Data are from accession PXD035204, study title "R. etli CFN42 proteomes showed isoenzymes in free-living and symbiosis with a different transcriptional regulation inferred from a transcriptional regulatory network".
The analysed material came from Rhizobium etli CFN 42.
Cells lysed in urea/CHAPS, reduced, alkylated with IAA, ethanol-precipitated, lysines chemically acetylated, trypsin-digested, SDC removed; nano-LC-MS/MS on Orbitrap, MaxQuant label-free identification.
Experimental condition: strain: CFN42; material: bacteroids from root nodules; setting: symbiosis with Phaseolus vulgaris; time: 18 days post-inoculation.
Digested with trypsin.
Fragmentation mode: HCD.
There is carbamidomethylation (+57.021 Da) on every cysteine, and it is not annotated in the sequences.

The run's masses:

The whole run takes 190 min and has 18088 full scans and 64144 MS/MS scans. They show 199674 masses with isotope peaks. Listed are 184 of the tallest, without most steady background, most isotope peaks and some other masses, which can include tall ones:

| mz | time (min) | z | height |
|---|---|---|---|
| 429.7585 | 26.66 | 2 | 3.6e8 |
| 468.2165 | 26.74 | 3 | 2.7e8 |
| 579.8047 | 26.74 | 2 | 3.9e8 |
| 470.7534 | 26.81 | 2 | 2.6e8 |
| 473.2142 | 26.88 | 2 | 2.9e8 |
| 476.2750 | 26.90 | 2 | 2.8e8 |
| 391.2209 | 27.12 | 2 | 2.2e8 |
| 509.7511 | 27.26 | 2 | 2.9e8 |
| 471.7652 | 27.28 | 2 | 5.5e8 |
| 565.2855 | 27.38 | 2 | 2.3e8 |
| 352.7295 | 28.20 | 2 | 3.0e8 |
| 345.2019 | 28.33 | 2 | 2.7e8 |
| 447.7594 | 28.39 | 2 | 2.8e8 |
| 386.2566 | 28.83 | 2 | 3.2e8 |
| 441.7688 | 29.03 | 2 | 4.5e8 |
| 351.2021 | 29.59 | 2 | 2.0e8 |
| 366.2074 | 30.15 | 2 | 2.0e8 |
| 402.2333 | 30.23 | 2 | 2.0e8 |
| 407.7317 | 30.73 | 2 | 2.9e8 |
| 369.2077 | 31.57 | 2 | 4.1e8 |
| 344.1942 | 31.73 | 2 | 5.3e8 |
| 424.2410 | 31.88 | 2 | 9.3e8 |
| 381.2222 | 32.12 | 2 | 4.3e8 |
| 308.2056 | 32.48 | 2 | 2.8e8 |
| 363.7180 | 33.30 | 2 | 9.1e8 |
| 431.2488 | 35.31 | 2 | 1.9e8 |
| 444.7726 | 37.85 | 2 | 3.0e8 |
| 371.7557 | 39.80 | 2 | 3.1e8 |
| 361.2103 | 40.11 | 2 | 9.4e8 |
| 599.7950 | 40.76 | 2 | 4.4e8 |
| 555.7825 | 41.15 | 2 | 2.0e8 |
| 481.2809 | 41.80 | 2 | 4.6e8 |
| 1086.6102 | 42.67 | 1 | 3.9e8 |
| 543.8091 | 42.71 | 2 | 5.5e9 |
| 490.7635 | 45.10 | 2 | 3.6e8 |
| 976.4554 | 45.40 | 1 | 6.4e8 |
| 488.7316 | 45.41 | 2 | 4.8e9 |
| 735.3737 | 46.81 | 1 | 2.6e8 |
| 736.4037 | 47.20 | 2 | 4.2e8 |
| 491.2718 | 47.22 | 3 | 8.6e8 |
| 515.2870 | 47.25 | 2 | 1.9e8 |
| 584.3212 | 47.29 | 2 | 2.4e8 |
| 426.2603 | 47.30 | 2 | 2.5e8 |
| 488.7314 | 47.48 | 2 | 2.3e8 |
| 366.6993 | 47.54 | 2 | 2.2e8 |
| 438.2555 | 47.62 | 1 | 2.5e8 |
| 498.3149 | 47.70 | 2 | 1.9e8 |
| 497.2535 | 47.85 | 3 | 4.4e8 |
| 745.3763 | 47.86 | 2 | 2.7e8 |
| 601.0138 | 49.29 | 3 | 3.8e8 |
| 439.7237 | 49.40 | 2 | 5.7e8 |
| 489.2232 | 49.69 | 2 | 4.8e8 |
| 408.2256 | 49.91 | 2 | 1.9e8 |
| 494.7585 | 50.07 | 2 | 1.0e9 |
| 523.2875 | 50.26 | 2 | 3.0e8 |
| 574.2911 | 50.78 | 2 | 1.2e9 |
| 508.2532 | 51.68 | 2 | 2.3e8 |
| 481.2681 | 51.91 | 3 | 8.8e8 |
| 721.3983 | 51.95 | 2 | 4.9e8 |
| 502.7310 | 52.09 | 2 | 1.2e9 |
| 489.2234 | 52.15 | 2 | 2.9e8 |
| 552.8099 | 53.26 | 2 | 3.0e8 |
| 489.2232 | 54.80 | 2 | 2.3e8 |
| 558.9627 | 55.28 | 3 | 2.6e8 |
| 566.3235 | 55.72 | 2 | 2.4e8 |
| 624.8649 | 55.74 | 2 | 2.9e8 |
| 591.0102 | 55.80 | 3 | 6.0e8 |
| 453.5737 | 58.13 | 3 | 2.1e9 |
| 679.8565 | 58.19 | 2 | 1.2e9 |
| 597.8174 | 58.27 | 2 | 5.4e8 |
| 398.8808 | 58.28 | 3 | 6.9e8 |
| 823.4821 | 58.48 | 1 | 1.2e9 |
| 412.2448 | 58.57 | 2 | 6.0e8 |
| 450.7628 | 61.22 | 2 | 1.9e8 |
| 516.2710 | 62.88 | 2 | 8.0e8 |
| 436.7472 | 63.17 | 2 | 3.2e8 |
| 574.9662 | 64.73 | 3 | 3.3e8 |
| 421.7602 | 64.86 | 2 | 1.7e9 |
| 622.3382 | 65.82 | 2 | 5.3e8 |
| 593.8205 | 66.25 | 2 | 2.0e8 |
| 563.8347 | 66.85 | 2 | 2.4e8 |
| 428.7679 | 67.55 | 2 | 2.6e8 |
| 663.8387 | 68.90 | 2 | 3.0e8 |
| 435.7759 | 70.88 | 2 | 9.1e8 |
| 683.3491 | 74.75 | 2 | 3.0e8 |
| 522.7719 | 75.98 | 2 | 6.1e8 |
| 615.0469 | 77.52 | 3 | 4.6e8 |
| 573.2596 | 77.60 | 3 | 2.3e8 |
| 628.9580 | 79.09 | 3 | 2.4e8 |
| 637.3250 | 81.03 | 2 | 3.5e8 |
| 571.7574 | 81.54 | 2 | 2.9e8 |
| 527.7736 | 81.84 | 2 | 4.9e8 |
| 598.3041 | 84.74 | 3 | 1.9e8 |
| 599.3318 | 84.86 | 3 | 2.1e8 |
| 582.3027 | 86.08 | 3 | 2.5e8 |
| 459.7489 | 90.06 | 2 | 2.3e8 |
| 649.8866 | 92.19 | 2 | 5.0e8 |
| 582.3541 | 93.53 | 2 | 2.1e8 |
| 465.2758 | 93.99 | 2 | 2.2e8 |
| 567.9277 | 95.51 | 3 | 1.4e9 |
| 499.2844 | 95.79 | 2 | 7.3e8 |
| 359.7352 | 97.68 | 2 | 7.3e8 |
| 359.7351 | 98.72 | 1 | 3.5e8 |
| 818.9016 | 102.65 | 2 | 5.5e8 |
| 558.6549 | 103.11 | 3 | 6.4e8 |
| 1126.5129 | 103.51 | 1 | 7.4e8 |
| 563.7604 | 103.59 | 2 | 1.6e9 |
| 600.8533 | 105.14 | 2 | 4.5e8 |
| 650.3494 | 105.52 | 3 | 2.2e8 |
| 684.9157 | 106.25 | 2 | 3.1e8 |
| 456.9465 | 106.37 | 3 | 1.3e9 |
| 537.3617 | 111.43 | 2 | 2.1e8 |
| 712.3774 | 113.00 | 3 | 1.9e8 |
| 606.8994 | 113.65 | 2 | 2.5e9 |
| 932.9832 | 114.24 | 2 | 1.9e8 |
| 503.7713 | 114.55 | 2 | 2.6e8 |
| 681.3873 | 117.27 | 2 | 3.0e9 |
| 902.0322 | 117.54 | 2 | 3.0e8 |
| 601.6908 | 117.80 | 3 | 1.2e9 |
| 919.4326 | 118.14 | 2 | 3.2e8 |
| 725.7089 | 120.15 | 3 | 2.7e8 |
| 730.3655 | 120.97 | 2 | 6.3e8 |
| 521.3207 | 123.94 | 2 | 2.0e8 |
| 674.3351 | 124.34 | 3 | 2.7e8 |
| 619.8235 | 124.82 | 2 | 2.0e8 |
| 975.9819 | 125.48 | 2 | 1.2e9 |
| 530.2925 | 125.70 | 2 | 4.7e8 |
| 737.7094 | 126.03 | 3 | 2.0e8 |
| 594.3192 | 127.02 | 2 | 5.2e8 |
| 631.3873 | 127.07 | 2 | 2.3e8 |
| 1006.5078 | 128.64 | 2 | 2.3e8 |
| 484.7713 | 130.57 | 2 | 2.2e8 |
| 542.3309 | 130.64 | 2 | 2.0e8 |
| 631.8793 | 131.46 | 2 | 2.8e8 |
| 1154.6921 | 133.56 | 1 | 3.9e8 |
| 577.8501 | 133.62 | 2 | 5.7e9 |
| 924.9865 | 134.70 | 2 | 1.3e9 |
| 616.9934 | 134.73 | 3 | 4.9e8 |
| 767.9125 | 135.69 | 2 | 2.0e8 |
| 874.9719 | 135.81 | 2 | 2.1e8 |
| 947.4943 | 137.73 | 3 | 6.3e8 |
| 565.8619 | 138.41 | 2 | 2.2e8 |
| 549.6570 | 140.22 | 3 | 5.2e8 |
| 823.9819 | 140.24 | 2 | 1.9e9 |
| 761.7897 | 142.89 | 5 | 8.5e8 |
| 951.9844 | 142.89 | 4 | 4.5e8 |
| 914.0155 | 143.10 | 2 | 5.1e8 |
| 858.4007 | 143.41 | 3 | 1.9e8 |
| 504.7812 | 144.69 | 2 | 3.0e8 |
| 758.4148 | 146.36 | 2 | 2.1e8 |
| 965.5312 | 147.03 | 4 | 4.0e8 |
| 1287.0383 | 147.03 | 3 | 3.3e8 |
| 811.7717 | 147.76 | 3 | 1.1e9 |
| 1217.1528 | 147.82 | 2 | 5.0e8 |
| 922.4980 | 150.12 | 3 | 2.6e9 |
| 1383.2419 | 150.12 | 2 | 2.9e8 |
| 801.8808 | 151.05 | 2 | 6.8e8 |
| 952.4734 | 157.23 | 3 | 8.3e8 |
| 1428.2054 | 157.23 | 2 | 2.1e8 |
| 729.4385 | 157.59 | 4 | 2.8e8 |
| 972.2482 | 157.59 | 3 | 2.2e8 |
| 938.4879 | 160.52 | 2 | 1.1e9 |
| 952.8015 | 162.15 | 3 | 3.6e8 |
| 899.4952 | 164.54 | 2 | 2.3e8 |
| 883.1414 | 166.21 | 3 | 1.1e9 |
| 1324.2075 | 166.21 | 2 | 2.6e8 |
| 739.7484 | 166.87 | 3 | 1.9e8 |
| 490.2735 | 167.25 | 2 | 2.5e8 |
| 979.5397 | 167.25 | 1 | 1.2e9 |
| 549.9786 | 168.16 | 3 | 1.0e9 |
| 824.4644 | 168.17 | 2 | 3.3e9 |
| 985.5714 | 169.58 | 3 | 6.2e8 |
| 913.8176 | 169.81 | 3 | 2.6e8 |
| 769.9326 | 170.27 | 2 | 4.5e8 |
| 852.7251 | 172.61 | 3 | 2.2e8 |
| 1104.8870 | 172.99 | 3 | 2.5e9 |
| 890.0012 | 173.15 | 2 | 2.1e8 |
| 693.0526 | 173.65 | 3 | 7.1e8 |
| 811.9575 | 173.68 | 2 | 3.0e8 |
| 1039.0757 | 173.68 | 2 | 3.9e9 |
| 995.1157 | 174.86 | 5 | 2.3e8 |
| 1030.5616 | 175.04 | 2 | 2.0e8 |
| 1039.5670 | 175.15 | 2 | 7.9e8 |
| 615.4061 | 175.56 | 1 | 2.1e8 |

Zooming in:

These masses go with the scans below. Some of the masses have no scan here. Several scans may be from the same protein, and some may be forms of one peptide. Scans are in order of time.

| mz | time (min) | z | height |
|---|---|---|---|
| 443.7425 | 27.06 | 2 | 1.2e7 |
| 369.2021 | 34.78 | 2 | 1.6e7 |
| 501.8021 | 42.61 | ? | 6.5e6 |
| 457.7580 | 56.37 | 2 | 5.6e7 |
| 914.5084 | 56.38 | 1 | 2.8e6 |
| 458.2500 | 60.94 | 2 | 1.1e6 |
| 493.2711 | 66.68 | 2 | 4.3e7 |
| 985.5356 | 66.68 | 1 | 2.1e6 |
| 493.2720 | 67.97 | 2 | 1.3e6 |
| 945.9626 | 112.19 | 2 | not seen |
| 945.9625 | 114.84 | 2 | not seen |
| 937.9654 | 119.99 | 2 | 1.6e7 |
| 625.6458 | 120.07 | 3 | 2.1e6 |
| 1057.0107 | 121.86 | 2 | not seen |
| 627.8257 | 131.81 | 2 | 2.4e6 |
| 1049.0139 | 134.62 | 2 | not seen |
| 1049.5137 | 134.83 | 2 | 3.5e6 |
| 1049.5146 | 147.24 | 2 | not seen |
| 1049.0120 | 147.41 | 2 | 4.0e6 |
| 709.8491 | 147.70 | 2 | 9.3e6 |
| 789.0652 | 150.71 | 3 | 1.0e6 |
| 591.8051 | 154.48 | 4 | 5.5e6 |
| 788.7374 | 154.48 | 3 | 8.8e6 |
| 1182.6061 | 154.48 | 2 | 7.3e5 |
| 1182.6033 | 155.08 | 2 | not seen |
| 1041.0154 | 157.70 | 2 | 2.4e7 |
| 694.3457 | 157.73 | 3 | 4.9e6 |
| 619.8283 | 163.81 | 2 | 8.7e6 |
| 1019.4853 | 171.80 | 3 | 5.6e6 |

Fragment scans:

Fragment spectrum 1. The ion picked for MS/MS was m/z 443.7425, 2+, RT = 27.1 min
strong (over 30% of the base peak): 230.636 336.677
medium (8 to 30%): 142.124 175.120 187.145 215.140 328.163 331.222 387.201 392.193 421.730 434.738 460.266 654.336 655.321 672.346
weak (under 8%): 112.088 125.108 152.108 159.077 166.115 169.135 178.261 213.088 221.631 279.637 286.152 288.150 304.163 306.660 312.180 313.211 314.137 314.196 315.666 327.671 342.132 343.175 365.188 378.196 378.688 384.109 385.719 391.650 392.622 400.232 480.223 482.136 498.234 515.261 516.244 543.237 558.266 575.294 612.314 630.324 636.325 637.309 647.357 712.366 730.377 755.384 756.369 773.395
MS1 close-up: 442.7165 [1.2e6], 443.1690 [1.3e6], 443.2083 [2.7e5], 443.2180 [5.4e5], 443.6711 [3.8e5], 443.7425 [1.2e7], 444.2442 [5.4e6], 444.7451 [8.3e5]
Top candidate: LTPDERR (99%)
Protein: Glycoside hydrolase (RHE_PD00312, Q8KLI5)
Fragment annotation:
112.088	Imm-R-NH3
175.120	y1
187.145	a2
213.088	int PD
215.140	b2
279.637	y4-NH3++
286.152	int ER
288.150	y4++
313.211	y2-H2O
314.137	int TPD
314.196	y2-NH3
327.671	y5-H2O++
328.163	y5-NH3++
331.222	y2
336.677	y5++
342.132	int PDE
378.196	y6-H2O++
378.688	y6-NH3++
387.201	y6++
434.738	prec-H2O++
460.266	y3
498.234	int PDER
558.266	y4-NH3
575.294	y4
654.336	y5-H2O
655.321	y5-NH3
672.346	y5
712.366	b6
755.384	y6-H2O
756.369	y6-NH3
773.395	y6

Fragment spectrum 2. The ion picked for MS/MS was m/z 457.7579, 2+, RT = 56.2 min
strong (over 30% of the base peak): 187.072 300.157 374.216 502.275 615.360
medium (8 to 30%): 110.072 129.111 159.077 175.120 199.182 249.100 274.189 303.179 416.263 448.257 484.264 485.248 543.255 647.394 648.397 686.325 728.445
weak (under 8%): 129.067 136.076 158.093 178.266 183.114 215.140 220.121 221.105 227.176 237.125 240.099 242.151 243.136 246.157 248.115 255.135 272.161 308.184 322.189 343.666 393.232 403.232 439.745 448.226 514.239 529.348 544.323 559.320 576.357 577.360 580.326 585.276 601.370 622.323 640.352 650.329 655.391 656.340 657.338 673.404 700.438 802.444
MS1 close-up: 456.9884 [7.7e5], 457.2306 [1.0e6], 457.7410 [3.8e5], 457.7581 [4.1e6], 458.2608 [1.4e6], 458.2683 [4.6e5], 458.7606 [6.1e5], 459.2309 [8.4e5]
Top candidate: DALIQAGAR (99%)
Protein: Glycoside hydrolase (RHE_PD00312, Q8KLI5)
Fragment annotation:
129.067	int AG
158.093	y1-NH3
159.077	a2
175.120	y1
187.072	b2
199.182	int LI-CO
227.176	int LI
242.151	int IQ
246.157	y2
272.161	a3
300.157	b3
303.179	y3
308.184	y6++
374.216	y4
485.248	y5-NH3
502.275	y5
615.360	y6
728.445	y7

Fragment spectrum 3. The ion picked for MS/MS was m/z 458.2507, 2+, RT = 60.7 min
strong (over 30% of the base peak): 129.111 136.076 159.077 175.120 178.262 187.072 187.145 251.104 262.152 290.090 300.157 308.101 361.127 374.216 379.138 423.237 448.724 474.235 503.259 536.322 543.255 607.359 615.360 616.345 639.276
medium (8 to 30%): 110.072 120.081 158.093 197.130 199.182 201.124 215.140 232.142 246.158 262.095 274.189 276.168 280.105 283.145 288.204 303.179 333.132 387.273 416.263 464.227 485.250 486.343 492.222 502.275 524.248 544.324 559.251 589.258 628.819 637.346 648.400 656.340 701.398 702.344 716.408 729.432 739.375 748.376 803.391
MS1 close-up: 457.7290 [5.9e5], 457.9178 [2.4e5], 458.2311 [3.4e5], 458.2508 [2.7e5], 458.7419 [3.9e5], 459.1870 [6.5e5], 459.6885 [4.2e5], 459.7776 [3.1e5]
Compared with scan 2, the neutral mass is about 0.99 Da heavier. The peaks in common include that scan's b2, b3, y1, y2, y3 and y4. Moved by the same mass: scan 2's y5 to 503.259, y6 to 616.345, y7 to 729.432.
Top candidate: DALIQ[Deamidated]AGAR (98%)
Protein: Glycoside hydrolase (RHE_PD00312, Q8KLI5)
Fragment annotation:
158.093	y1-NH3
159.077	a2
175.120	y1
187.072	b2
246.158	y2
300.157	b3
303.179	y3
374.216	y4
503.259	y5
616.345	y6
729.432	y7

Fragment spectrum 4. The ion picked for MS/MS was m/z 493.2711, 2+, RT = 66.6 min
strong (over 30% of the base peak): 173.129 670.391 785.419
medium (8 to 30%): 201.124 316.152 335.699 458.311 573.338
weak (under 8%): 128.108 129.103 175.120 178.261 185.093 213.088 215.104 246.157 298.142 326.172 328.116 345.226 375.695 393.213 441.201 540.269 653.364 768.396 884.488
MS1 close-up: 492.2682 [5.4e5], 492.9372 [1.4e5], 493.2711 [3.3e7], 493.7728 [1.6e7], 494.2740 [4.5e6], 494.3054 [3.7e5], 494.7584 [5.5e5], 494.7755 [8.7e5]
Top candidate: TVDPDLVAR (99%)
Protein: Glycoside hydrolase (RHE_PD00312, Q8KLI5)
Fragment annotation:
173.129	a2
175.120	y1
185.093	int DP-CO
201.124	b2
213.088	int DP
215.104	int VD
246.157	y2
298.142	b3-H2O
316.152	b3
326.172	int PDL
328.116	int DPD
335.699	y6++
345.226	y3
393.213	y7++
441.201	int DPDL
458.311	y4
573.338	y5
653.364	y6-NH3
670.391	y6
768.396	y7-NH3
785.419	y7
884.488	y8

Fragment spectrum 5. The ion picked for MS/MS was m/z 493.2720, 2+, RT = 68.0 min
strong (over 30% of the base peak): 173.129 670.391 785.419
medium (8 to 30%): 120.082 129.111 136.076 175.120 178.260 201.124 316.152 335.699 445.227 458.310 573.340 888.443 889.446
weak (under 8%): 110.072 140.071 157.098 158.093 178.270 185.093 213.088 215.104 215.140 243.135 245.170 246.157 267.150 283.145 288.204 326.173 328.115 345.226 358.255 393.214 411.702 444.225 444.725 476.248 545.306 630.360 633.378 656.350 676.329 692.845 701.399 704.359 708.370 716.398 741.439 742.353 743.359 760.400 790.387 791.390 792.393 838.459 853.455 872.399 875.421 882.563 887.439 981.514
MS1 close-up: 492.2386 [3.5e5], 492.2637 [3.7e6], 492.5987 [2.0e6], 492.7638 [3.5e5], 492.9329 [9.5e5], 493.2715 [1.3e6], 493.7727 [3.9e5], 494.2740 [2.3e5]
The same precursor as scan 4. The peaks in common include scan 4's y2, y3, y4, y5, y6, y6++, y7 and y7++.
Top candidate: TVDPDLVAR (99%)
Protein: Glycoside hydrolase (RHE_PD00312, Q8KLI5)
Fragment annotation:
158.093	y1-NH3
173.129	a2
175.120	y1
185.093	int DP-CO
201.124	b2
213.088	int DP
215.104	int VD
246.157	y2
316.152	b3
326.173	int PDL
328.115	int DPD
335.699	y6++
345.226	y3
393.214	y7++
458.310	y4
573.340	y5
670.391	y6
785.419	y7

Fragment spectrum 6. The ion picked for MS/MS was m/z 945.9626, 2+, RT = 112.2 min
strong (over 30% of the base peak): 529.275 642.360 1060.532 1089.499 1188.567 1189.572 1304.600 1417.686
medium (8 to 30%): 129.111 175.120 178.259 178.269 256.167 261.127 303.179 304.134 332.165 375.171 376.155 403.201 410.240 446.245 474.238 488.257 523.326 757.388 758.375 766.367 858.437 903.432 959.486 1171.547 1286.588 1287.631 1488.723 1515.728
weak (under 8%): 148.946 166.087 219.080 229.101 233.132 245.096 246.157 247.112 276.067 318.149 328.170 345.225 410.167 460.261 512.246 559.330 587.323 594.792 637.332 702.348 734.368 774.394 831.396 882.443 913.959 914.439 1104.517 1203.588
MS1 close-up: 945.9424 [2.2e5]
Top candidate: VGVM[Oxidation]AIDETTTDIPEQR (99%)
Protein: Glycoside hydrolase (RHE_PD00312, Q8KLI5)
Fragment annotation:
175.120	y1
219.080	int M[Oxidation]A
247.112	int VM[Oxidation]
256.167	b3
303.179	y2
304.134	int GVM[Oxidation]
318.149	int VM[Oxidation]A
332.165	int M[Oxidation]AI
375.171	int GVM[Oxidation]A
403.201	b4
410.240	b5-CH4SO
446.245	a5
474.238	b5
512.246	y4-NH3
523.326	b6-CH4SO
529.275	y4
559.330	a6
587.323	b6
642.360	y5
702.348	b7
757.388	y6
831.396	b8
858.437	y7
913.959	prec-CH4SO++
914.439	b9-H2O
959.486	y8
1060.532	y9
1189.572	y10
1286.588	y11-H2O
1304.600	y11
1417.686	y12
1488.723	y13
Probable second peptide in the scan: M[Oxidation]LDPMVVGEEHYEVAR, charge 2, m/z 945.94; its peaks: y2 246.157, b2 261.127, y3 345.225, b3 376.155, y5 637.332, y6 774.394, y7 903.432, y9 1089.499, y10 1188.567, y11 1287.631, y13 1515.728

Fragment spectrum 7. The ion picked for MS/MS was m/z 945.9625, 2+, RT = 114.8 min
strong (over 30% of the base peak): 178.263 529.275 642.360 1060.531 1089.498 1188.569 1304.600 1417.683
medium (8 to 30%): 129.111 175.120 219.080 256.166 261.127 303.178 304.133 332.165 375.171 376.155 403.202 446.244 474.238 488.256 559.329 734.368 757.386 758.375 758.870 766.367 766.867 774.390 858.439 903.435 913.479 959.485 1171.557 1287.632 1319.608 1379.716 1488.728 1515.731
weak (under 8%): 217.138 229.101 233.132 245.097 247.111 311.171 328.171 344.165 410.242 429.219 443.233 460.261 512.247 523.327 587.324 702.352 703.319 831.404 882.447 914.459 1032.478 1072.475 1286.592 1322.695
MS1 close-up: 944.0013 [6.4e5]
The same precursor as scan 6, but 3 min later. The peaks in common include scan 6's y5, y6, y7, y8, y9, y11, y12 and y13.
Top candidate: VGVM[Oxidation]AIDETTTDIPEQR (99%)
Protein: Glycoside hydrolase (RHE_PD00312, Q8KLI5)
Fragment annotation:
175.120	y1
219.080	int M[Oxidation]A
247.111	int VM[Oxidation]
256.166	b3
303.178	y2
304.133	int GVM[Oxidation]
332.165	int M[Oxidation]AI
375.171	int GVM[Oxidation]A
403.202	b4
410.242	b5-CH4SO
446.244	a5
474.238	b5
512.247	y4-NH3
523.327	b6-CH4SO
529.275	y4
559.329	a6
587.324	b6
642.360	y5
702.352	b7
757.386	y6
858.439	y7
959.485	y8
1060.531	y9
1171.557	y10-H2O
1286.592	y11-H2O
1304.600	y11
1417.683	y12
1488.728	y13

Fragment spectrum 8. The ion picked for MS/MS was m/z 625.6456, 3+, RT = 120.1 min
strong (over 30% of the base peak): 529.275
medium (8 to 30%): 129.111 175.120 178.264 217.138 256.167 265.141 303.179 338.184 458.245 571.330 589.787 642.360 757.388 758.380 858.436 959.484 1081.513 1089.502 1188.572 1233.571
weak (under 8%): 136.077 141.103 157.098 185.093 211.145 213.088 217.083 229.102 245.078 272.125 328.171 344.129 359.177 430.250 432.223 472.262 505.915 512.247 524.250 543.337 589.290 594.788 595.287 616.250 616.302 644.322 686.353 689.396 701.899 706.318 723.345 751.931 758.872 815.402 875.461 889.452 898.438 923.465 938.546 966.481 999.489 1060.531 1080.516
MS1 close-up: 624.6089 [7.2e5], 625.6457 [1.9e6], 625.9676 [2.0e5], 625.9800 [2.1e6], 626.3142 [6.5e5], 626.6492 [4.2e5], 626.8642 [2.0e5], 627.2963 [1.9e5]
Against scan 7, this peptide measures about 16.00 Da lighter. Shared peaks include scan 7's y1, y2, y4, y5, y6, y7, y8 and y9. Moved by the same mass: that scan's b5 to 458.245, b6 to 571.330, b7 to 686.353.
Top candidate: VGVMAIDETTTDIPEQR (99%)
Protein: Glycoside hydrolase (RHE_PD00312, Q8KLI5)
Fragment annotation:
157.098	b2
175.120	y1
211.145	int IP
217.083	int TD
245.078	int DE
256.167	b3
265.141	y4++
303.179	y2
359.177	int GVMA
430.250	a5
432.223	y3
458.245	b5
512.247	y4-NH3
529.275	y4
543.337	a6
571.330	b6
595.287	y10++
642.360	y5
686.353	b7
757.388	y6
815.402	b8
858.436	y7
898.438	b9-H2O
959.484	y8
999.489	b10-H2O
1060.531	y9
1233.571	b12

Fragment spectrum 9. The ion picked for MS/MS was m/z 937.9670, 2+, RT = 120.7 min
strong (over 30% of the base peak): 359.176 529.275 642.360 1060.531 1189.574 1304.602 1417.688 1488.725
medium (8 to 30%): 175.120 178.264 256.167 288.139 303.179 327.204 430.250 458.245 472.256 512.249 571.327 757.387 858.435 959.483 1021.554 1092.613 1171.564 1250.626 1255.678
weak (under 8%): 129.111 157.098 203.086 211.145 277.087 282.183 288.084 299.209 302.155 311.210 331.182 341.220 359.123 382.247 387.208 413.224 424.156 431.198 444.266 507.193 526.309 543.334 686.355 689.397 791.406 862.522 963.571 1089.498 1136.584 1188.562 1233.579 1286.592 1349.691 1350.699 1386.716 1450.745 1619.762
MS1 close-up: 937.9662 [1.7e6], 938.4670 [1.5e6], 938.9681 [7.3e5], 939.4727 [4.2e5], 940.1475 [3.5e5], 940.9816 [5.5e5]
Same neutral mass as scan 8, at another charge. Recurring here: that scan's y1, y2, y4, y5, y6, y7, y8 and y9.
Top candidate: VGVMAIDETTTDIPEQR (99%)
Protein: Glycoside hydrolase (RHE_PD00312, Q8KLI5)
Fragment annotation:
157.098	b2
175.120	y1
203.086	int MA
211.145	int IP
256.167	b3
288.139	int GVM
302.155	int VMA
303.179	y2
359.176	int GVMA
387.208	b4
430.250	a5
431.198	int MAID
458.245	b5
512.249	y4-NH3
529.275	y4
543.334	a6
571.327	b6
642.360	y5
686.355	b7
757.387	y6
858.435	y7
959.483	y8
1060.531	y9
1171.564	y10-H2O
1189.574	y10
1233.579	b12
1286.592	y11-H2O
1304.602	y11
1417.688	y12
1488.725	y13
1619.762	y14

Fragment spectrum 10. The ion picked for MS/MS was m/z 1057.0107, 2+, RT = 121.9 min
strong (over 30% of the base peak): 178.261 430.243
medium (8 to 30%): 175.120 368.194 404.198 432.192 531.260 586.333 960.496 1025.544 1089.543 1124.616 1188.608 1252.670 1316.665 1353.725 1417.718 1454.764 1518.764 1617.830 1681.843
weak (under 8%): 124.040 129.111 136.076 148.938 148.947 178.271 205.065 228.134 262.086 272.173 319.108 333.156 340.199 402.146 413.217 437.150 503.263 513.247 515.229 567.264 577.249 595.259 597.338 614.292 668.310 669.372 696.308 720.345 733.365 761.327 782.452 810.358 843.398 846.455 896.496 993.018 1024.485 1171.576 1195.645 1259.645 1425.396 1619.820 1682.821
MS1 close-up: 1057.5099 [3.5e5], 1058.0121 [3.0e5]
Top candidate: GM[Oxidation]GGLYTTGAVENLM[Oxidation]GVPGTR (99%)
Protein: Glycoside hydrolase (RHE_PD00312, Q8KLI5)
Fragment annotation:
136.076	Imm-Y
175.120	y1
205.065	b2
228.134	int NL
262.086	b3
319.108	b4
368.194	b5-CH4SO
404.198	a5
413.217	y4-NH3
430.243	y4
432.192	b5
531.260	b6-CH4SO
567.264	a6
577.249	b6-H2O
586.333	y6
595.259	b6
668.310	a7
669.372	y7-CH4SO
696.308	b7
733.365	y7
782.452	y8-CH4SO
846.455	y8
896.496	y9-CH4SO
960.496	y9
1024.485	b11
1025.544	y10-CH4SO
1089.543	y10
1124.616	y11-CH4SO
1171.576	y11-NH3
1188.608	y11
1195.645	y12-CH4SO
1252.670	y13-CH4SO
1259.645	y12
1316.665	y13
1353.725	y14-CH4SO
1417.718	y14
1454.764	y15-CH4SO
1518.764	y15
1617.830	y16-CH4SO
1681.843	y16

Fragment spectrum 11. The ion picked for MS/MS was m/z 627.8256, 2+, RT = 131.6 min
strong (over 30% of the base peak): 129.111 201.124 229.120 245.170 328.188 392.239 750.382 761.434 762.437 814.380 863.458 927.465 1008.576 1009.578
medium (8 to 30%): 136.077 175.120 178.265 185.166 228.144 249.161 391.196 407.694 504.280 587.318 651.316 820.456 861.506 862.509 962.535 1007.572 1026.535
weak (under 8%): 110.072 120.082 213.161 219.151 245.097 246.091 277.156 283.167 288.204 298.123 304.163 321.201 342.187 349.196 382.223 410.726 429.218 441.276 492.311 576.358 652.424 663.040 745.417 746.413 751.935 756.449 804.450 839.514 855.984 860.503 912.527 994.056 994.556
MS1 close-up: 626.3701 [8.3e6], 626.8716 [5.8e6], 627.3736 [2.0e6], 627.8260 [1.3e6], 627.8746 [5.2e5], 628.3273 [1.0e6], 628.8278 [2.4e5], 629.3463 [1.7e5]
Top candidate: DIVLYM[Oxidation]LSER (99%)
Protein: Glycoside hydrolase (RHE_PD00312, Q8KLI5)
Fragment annotation:
136.077	Imm-Y
175.120	y1
201.124	a2
229.120	b2
304.163	y2
328.188	b3
391.196	y3
407.694	y6++
441.276	b4
504.280	y4
587.318	y5-CH4SO
651.316	y5
750.382	y6-CH4SO
814.380	y6
927.465	y7
962.535	y8-CH4SO
1026.535	y8

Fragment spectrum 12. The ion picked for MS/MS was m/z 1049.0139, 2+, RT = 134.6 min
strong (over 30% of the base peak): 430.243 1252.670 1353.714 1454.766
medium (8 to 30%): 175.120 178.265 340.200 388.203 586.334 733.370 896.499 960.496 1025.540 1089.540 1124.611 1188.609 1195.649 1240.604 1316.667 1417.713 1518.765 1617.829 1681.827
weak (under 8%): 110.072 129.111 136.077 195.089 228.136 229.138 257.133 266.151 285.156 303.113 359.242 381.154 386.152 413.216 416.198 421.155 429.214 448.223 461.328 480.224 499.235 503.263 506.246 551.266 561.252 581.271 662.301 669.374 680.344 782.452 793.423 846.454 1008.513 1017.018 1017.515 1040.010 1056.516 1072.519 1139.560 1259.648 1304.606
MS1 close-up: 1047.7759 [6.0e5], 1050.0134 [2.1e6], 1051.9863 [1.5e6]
Relative to scan 10, this peptide measures about 15.99 Da lighter. Recurring here: that scan's y9, y10, y11, y12, y13, y14, y15 and y16. Shifted by that mass: scan 10's b4 to 303.113, b5 to 416.198.
Top candidate: GMGGLYTTGAVENLM[Oxidation]GVPGTR (99%)
Protein: Glycoside hydrolase (RHE_PD00312, Q8KLI5)
Fragment annotation:
136.077	Imm-Y
175.120	y1
228.136	int NL
303.113	b4
388.203	a5
413.216	y4-NH3
416.198	b5
430.243	y4
561.252	b6-H2O
586.334	y6
662.301	b7-H2O
669.374	y7-CH4SO
733.370	y7
782.452	y8-CH4SO
846.454	y8
896.499	y9-CH4SO
960.496	y9
1017.018	prec-CH4SO++
1017.515	prec-CH4SO++ isotope
1025.540	y10-CH4SO
1040.010	prec-H2O++
1072.519	y10-NH3
1089.540	y10
1124.611	y11-CH4SO
1188.609	y11
1195.649	y12-CH4SO
1252.670	y13-CH4SO
1259.648	y12
1316.667	y13
1353.714	y14-CH4SO
1417.713	y14
1454.766	y15-CH4SO
1518.765	y15
1617.829	y16-CH4SO
1681.827	y16

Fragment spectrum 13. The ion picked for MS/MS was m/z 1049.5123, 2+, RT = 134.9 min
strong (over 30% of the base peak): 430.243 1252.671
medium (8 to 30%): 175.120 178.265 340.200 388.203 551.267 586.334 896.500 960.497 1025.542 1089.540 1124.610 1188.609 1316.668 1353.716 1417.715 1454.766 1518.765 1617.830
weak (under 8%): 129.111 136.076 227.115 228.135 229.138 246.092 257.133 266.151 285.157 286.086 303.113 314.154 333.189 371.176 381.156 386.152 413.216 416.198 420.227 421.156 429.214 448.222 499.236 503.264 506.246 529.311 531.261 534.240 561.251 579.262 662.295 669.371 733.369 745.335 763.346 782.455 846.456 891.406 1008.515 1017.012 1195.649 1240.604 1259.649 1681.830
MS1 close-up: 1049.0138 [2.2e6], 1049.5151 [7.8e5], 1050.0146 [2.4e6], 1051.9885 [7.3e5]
Top candidate: GMGGLYTTGAVENLM[Oxidation]GVPGTR at M+1 (99%)
Protein: Glycoside hydrolase (RHE_PD00312, Q8KLI5)
Fragment annotation:
136.076	Imm-Y
175.120	y1
228.135	int NL
246.092	b3
303.113	b4
333.189	y3
388.203	a5
413.216	y4-NH3
416.198	b5
430.243	y4
529.311	y5
551.267	a6
561.251	b6-H2O
579.262	b6
586.334	y6
662.295	b7-H2O
669.371	y7-CH4SO
733.369	y7
763.346	b8-H2O
782.455	y8-CH4SO
846.456	y8
891.406	b10-H2O
896.500	y9-CH4SO
960.497	y9
1017.012	prec-CH4SO++
1025.542	y10-CH4SO
1089.540	y10
1124.610	y11-CH4SO
1188.609	y11
1195.649	y12-CH4SO
1252.671	y13-CH4SO
1259.649	y12
1316.668	y13
1353.716	y14-CH4SO
1417.715	y14
1454.766	y15-CH4SO
1518.765	y15
1617.830	y16-CH4SO
1681.830	y16

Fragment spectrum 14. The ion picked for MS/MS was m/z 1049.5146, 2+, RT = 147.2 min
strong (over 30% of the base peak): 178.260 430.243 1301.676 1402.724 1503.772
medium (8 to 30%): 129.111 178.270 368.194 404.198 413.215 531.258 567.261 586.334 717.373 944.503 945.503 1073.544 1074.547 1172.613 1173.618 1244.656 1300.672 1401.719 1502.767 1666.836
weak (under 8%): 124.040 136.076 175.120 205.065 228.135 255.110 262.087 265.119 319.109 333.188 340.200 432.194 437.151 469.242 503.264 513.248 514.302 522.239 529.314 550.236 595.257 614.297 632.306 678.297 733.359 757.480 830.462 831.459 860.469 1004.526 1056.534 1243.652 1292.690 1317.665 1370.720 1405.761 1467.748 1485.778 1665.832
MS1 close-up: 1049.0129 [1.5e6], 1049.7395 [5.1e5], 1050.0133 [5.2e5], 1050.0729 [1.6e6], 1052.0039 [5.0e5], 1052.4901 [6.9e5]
Top candidate: GM[Oxidation]GGLYTTGAVENLMGVPGTR at M+1 (99%)
Protein: Glycoside hydrolase (RHE_PD00312, Q8KLI5)
Fragment annotation:
136.076	Imm-Y
175.120	y1
205.065	b2
228.135	int NL
255.110	b4-CH4SO
262.087	b3
265.119	int YT
319.109	b4
333.188	y3
368.194	b5-CH4SO
404.198	a5
413.215	y4-NH3
430.243	y4
432.194	b5
529.314	y5
531.258	b6-CH4SO
567.261	a6
586.334	y6
595.257	b6
632.306	b7-CH4SO
678.297	b7-H2O
717.373	y7
733.359	b8-CH4SO
830.462	y8
831.459	y8 isotope
944.503	y9
945.503	y9 isotope
1073.544	y10
1074.547	y10 isotope
1172.613	y11
1173.618	y11 isotope
1243.652	y12
1244.656	y12 isotope
1300.672	y13
1301.676	y13 isotope
1401.719	y14
1402.724	y14 isotope
1502.767	y15
1503.772	y15 isotope
1665.832	y16
1666.836	y16 isotope

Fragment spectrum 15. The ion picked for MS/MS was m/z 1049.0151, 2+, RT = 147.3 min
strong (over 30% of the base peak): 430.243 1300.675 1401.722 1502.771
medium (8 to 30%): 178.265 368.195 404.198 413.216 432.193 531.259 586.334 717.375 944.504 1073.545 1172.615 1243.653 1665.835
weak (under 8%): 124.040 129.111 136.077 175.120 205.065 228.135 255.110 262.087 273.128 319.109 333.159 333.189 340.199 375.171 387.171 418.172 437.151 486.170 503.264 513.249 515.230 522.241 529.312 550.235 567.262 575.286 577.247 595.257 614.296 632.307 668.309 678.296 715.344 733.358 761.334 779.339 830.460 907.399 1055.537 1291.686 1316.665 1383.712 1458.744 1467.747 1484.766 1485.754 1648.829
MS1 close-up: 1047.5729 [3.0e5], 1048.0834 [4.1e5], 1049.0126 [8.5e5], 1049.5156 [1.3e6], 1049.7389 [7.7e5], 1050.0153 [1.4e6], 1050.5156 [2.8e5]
Same precursor as scan 12, but 13 min later. A modification may sit on another residue here, which would move the fragments between the two sites. Recurring here: that scan's y1, y4 and y6.
Top candidate: GM[Oxidation]GGLYTTGAVENLMGVPGTR (99%)
Protein: Glycoside hydrolase (RHE_PD00312, Q8KLI5)
Fragment annotation:
136.077	Imm-Y
175.120	y1
205.065	b2
228.135	int NL
255.110	b4-CH4SO
262.087	b3
319.109	b4
333.189	y3
368.195	b5-CH4SO
375.171	int M[Oxidation]GGL
404.198	a5
413.216	y4-NH3
430.243	y4
432.193	b5
529.312	y5
531.259	b6-CH4SO
567.262	a6
577.247	b6-H2O
586.334	y6
595.257	b6
632.307	b7-CH4SO
678.296	b7-H2O
717.375	y7
733.358	b8-CH4SO
779.339	b8-H2O
830.460	y8
907.399	b10-H2O
944.504	y9
1055.537	y10-H2O
1073.545	y10
1172.615	y11
1243.653	y12
1300.675	y13
1383.712	y14-H2O
1401.722	y14
1484.766	y15-H2O
1485.754	y15-NH3
1502.771	y15
1665.835	y16

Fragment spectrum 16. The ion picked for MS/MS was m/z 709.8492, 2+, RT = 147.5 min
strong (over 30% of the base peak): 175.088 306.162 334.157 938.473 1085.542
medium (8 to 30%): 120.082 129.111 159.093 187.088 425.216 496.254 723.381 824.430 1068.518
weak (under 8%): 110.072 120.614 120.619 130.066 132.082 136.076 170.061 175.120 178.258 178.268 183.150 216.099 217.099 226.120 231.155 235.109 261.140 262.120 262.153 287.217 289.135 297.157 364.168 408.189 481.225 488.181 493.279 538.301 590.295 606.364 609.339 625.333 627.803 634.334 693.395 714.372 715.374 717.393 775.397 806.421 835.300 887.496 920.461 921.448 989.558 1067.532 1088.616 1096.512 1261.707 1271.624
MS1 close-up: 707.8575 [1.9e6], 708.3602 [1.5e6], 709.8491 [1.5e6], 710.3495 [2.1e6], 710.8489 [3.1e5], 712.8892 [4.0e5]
Top candidate: FWFNTNLAYSR (99%)
Protein: Glycoside hydrolase (RHE_PD00312, Q8KLI5)
Fragment annotation:
120.082	Imm-F
136.076	Imm-Y
159.093	Imm-W
175.120	y1
216.099	int NT
235.109	int AY
262.120	int FN
262.153	y2
306.162	a2
334.157	b2
408.189	y3-NH3
425.216	y3
481.225	b3
496.254	y4
609.339	y5
627.803	y10-NH3++
723.381	y6
806.421	y7-H2O
824.430	y7
920.461	y8-H2O
921.448	y8-NH3
938.473	y8
1067.532	y9-H2O
1068.518	y9-NH3
1085.542	y9
1271.624	y10

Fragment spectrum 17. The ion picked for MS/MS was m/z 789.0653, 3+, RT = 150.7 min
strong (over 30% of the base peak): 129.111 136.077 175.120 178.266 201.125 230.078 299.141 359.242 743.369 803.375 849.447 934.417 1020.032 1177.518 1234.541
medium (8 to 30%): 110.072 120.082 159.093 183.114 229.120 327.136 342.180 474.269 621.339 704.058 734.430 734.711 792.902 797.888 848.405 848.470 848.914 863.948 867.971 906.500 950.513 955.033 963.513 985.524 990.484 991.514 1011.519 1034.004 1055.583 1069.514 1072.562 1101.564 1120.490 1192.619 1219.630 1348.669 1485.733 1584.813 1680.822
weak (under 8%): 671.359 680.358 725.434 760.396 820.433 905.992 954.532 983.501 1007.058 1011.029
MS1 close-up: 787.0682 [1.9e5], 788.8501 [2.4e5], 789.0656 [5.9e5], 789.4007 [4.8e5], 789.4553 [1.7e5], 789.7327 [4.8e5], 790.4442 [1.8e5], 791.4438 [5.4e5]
Top candidate: YYGGNILVHEFSHNIFN[Deamidated]ALR (99%)
Protein: Glycoside hydrolase (RHE_PD00312, Q8KLI5)
Fragment annotation:
110.072	Imm-H
120.082	Imm-F
136.077	Imm-Y
175.120	y1
299.141	a2
327.136	b2
342.180	int GGNI
359.242	y3
474.269	y4
621.339	y5
680.358	y18+++
734.430	y6
734.711	y19+++
743.369	y12++
792.902	y13++
848.470	y7
849.447	y14++
905.992	y15++
906.500	y15++ isotope
985.524	y8
991.514	y17++
1011.029	y18-H2O++
1011.519	y18-NH3++
1020.032	y18++
1072.562	y9
1101.564	y19++
1219.630	y10
1348.669	y11
1485.733	y12
1584.813	y13

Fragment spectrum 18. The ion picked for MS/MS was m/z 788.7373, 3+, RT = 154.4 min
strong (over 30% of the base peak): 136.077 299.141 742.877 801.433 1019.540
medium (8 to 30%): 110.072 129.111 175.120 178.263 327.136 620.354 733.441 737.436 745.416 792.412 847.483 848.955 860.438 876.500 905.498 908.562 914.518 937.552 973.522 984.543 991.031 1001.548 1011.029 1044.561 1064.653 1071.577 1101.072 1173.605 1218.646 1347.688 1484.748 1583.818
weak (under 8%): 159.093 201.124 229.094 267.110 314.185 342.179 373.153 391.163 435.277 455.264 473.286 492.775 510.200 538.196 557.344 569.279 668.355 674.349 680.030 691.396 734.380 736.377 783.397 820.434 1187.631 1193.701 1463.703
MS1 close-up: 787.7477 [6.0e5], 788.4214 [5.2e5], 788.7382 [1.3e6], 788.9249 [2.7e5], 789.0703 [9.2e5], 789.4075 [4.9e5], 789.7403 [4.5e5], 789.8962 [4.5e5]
Relative to scan 17, this peptide measures about 0.98 Da lighter. The peaks in common include that scan's b2 and y1. Shifted by that mass: scan 17's y4 to 473.286, y5 to 620.354, y6 to 733.441, y7 to 847.483, y8 to 984.543.
Top candidate: YYGGNILVHEFSHNIFNALR (99%)
Protein: Glycoside hydrolase (RHE_PD00312, Q8KLI5)
Fragment annotation:
110.072	Imm-H
136.077	Imm-Y
175.120	y1
229.094	int GGN
267.110	int HE
299.141	a2
327.136	b2
342.179	int GGNI
473.286	y4
492.775	y8++
538.196	b5-NH3
620.354	y5
674.349	y11++
680.030	y18+++
733.441	y6
734.380	y19+++
742.877	y12++
792.412	y13++
847.483	y7
848.955	y14++
905.498	y15++
984.543	y8
991.031	y17++
1011.029	y18-NH3++
1019.540	y18++
1071.577	y9
1101.072	y19++
1218.646	y10
1347.688	y11
1484.748	y12
1583.818	y13

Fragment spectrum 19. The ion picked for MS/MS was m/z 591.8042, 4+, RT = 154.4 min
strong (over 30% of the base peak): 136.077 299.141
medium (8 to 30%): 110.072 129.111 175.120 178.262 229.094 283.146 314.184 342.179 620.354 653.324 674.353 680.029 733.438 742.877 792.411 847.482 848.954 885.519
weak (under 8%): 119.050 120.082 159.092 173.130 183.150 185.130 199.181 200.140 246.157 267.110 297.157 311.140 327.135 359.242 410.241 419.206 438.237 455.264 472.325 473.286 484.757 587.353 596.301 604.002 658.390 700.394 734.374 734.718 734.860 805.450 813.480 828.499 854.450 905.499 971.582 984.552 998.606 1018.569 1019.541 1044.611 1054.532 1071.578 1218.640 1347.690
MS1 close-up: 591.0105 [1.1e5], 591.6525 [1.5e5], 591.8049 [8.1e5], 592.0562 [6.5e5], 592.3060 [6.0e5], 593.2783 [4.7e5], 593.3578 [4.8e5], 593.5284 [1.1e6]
Same neutral mass as scan 18, in a different charge state and at about the same time. The peaks in common include scan 18's y11, y11++, y12++, y13++, y14++, y15++, y18++ and y18+++.
Top candidate: YYGGNILVHEFSHNIFNALR (99%)
Protein: Glycoside hydrolase (RHE_PD00312, Q8KLI5)
Fragment annotation:
110.072	Imm-H
120.082	Imm-F
136.077	Imm-Y
175.120	y1
185.130	int AL
229.094	int GGN
267.110	int HE
299.141	a2
327.135	b2
342.179	int GGNI
359.242	y3
473.286	y4
604.002	y15+++
620.354	y5
674.353	y11++
680.029	y18+++
733.438	y6
742.877	y12++
792.411	y13++
847.482	y7
848.954	y14++
905.499	y15++
1019.541	y18++
1071.578	y9
1218.640	y10
1347.690	y11

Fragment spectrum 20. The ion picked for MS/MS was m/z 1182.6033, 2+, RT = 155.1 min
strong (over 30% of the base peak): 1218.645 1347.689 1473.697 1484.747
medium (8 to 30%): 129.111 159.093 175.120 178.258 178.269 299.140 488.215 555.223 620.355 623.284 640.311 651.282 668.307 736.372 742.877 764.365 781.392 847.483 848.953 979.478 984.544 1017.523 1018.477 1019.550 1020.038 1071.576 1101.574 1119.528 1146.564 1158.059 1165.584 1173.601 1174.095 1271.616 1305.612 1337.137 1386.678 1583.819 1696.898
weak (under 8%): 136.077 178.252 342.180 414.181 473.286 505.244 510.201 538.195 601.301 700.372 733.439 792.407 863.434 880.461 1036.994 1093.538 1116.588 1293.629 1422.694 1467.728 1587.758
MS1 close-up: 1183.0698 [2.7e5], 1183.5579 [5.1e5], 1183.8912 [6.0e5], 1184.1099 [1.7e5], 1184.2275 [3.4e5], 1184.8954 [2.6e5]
Same neutral mass as scan 18, in a different charge state. Recurring here: scan 18's y9, y10, y11, y12, y12++, y13, y13++ and y14++.
Top candidate: YYGGNILVHEFSHNIFNALR (99%)
Protein: Glycoside hydrolase (RHE_PD00312, Q8KLI5)
Fragment annotation:
136.077	Imm-Y
175.120	y1
299.140	a2
342.180	int GGNI
414.181	int HEF
473.286	y4
538.195	b5-NH3
555.223	b5
620.355	y5
640.311	a6
651.282	b6-NH3
668.307	b6
733.439	y6
742.877	y12++
764.365	b7-NH3
781.392	b7
792.407	y13++
847.483	y7
848.953	y14++
863.434	b8-NH3
880.461	b8
984.544	y8
1017.523	b9
1071.576	y9
1146.564	b10
1173.601	prec-H2O++
1174.095	prec-NH3++
1218.645	y10
1293.629	b11
1347.689	y11
1467.728	y12-NH3
1484.747	y12
1583.819	y13
1696.898	y14

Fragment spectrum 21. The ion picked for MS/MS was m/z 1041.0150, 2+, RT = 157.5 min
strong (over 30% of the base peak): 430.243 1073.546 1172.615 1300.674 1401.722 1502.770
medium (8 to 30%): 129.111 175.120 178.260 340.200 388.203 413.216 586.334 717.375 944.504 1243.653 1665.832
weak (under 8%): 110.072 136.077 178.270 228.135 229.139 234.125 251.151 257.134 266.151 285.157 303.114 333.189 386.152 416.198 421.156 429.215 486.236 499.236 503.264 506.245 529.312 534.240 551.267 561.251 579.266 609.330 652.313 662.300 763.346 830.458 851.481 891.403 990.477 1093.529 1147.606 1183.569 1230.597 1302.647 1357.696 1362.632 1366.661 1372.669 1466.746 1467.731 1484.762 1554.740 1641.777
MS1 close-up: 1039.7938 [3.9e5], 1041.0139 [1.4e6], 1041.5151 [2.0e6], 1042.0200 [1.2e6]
Compared with scan 12, the neutral mass is about 16.00 Da lighter. The peaks in common include scan 12's b4, b5, y1, y4 and y6. Moved by the same mass: that scan's y7 to 717.375, y8 to 830.458, y9 to 944.504, y10 to 1073.546, y11 to 1172.615.
Top candidate: GMGGLYTTGAVENLMGVPGTR (99%)
Protein: Glycoside hydrolase (RHE_PD00312, Q8KLI5)
Fragment annotation:
136.077	Imm-Y
175.120	y1
228.135	int NL
303.114	b4
333.189	y3
388.203	a5
413.216	y4-NH3
416.198	b5
430.243	y4
529.312	y5
551.267	a6
561.251	b6-H2O
579.266	b6
586.334	y6
662.300	b7-H2O
717.375	y7
763.346	b8-H2O
830.458	y8
891.403	b10-H2O
944.504	y9
990.477	b11-H2O
1073.546	y10
1172.615	y11
1243.653	y12
1300.674	y13
1401.722	y14
1484.762	y15-H2O
1502.770	y15
1665.832	y16

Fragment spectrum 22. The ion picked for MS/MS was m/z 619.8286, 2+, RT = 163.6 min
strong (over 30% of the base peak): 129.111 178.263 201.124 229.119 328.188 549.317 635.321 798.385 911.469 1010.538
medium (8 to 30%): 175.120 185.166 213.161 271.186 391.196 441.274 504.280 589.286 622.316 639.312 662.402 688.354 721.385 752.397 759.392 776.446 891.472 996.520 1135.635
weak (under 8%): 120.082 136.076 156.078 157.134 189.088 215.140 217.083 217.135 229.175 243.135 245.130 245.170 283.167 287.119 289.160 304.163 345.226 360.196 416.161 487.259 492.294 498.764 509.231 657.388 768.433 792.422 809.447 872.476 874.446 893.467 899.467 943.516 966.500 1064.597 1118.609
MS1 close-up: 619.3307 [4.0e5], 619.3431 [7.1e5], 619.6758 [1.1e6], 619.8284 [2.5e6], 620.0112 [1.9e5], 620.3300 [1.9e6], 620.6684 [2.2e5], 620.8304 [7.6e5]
Against scan 11, the neutral mass is about 15.99 Da lighter. Shared peaks include that scan's b2, b3, b4, y1, y2, y3 and y4. Shifted by that mass: scan 11's y5 to 635.321, y6 to 798.385, y7 to 911.469, y8 to 1010.538.
Top candidate: DIVLYMLSER (99%)
Protein: Glycoside hydrolase (RHE_PD00312, Q8KLI5)
Fragment annotation:
136.076	Imm-Y
175.120	y1
185.166	int IV-CO
189.088	int SE-CO
201.124	a2
213.161	int IV
217.083	int SE
229.119	b2
304.163	y2
328.188	b3
391.196	y3
441.274	b4
504.280	y4
635.321	y5
798.385	y6
893.467	y7-H2O
911.469	y7
1010.538	y8

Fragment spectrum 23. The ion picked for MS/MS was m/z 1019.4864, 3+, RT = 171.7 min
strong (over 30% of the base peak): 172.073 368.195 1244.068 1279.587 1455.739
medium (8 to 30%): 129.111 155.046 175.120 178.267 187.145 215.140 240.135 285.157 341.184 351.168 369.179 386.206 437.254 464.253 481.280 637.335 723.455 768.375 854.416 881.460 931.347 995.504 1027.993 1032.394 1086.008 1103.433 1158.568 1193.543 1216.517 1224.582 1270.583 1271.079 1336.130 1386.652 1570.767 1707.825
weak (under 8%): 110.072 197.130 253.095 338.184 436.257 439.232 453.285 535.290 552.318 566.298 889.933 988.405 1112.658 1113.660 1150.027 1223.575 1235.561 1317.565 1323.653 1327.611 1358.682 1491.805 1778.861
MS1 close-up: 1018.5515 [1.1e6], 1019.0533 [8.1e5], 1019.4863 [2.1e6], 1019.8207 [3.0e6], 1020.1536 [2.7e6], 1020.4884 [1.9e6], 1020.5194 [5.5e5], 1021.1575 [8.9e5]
Top candidate: GNLTIATSEDFEAHDPSLYNIMAEVYR (99%)
Protein: Glycoside hydrolase (RHE_PD00312, Q8KLI5)
Fragment annotation:
110.072	Imm-H
155.046	b2-NH3
172.073	b2
175.120	y1
187.145	int LT-CO
197.130	int LT-H2O
215.140	int LT
253.095	int HD
285.157	b3
338.184	y2
368.195	b4-H2O
369.179	b4-NH3
386.206	b4
437.254	y3
481.280	b5-H2O
552.318	b6-H2O
566.298	y4
637.335	y5
768.375	y6
854.416	y14++
881.460	y7
889.933	y15++
995.504	y8
1027.993	y17++
1150.027	y19++
1158.568	y9
1193.543	y20++
1235.561	y21-NH3++
1244.068	y21++
1270.583	y22-H2O++
1271.079	y22-NH3++
1279.587	y22++
1327.611	y23-NH3++
1336.130	y23++
1358.682	y11
1386.652	y24++
1455.739	y12
1570.767	y13
1707.825	y14
1778.861	y15

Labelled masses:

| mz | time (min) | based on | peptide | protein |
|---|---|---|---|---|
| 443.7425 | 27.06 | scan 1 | LTPDERR | Glycoside hydrolase (Q8KLI5) |
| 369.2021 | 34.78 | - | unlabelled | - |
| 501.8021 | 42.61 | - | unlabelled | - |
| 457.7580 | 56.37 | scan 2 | DALIQAGAR | Glycoside hydrolase (Q8KLI5) |
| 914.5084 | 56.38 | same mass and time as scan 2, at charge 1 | DALIQAGAR | Glycoside hydrolase (Q8KLI5) |
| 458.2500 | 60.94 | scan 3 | DALIQ[Deamidated]AGAR | Glycoside hydrolase (Q8KLI5) |
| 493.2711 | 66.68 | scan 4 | TVDPDLVAR | Glycoside hydrolase (Q8KLI5) |
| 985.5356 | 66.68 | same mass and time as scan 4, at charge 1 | TVDPDLVAR | Glycoside hydrolase (Q8KLI5) |
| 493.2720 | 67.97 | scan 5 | TVDPDLVAR | Glycoside hydrolase (Q8KLI5) |
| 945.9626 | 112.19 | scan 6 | VGVM[Oxidation]AIDETTTDIPEQR | Glycoside hydrolase (Q8KLI5) |
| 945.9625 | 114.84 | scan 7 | VGVM[Oxidation]AIDETTTDIPEQR | Glycoside hydrolase (Q8KLI5) |
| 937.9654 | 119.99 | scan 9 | VGVMAIDETTTDIPEQR | Glycoside hydrolase (Q8KLI5) |
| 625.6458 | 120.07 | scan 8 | VGVMAIDETTTDIPEQR | Glycoside hydrolase (Q8KLI5) |
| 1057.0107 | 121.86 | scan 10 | GM[Oxidation]GGLYTTGAVENLM[Oxidation]GVPGTR | Glycoside hydrolase (Q8KLI5) |
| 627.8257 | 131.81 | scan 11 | DIVLYM[Oxidation]LSER | Glycoside hydrolase (Q8KLI5) |
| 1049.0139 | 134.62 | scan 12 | GMGGLYTTGAVENLM[Oxidation]GVPGTR | Glycoside hydrolase (Q8KLI5) |
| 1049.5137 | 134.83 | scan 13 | GMGGLYTTGAVENLM[Oxidation]GVPGTR at M+1 | Glycoside hydrolase (Q8KLI5) |
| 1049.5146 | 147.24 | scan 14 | GM[Oxidation]GGLYTTGAVENLMGVPGTR at M+1 | Glycoside hydrolase (Q8KLI5) |
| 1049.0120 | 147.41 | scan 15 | GM[Oxidation]GGLYTTGAVENLMGVPGTR | Glycoside hydrolase (Q8KLI5) |
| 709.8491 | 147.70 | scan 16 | FWFNTNLAYSR | Glycoside hydrolase (Q8KLI5) |
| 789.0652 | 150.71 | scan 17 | YYGGNILVHEFSHNIFN[Deamidated]ALR | Glycoside hydrolase (Q8KLI5) |
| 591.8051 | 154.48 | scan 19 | YYGGNILVHEFSHNIFNALR | Glycoside hydrolase (Q8KLI5) |
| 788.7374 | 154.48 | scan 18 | YYGGNILVHEFSHNIFNALR | Glycoside hydrolase (Q8KLI5) |
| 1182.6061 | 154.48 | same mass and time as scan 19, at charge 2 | YYGGNILVHEFSHNIFNALR | Glycoside hydrolase (Q8KLI5) |
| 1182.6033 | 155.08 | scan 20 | YYGGNILVHEFSHNIFNALR | Glycoside hydrolase (Q8KLI5) |
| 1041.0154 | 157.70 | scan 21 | GMGGLYTTGAVENLMGVPGTR | Glycoside hydrolase (Q8KLI5) |
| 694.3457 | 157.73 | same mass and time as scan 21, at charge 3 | GMGGLYTTGAVENLMGVPGTR | Glycoside hydrolase (Q8KLI5) |
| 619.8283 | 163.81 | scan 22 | DIVLYMLSER | Glycoside hydrolase (Q8KLI5) |
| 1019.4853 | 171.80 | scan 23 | GNLTIATSEDFEAHDPSLYNIMAEVYR | Glycoside hydrolase (Q8KLI5) |

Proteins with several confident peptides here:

- Scans 1, 2, 3, 4, 5, 6, 7, 8, 9, 10, 11, 12, 13, 14, 15, 16, 17, 18, 19, 20, 21, 22 and 23: 9 peptides of Glycoside hydrolase (RHE_PD00312, Q8KLI5). These scans cover residues 89-98, 103-128, 140-146, 167-216 and 249-286 of its 304 residues.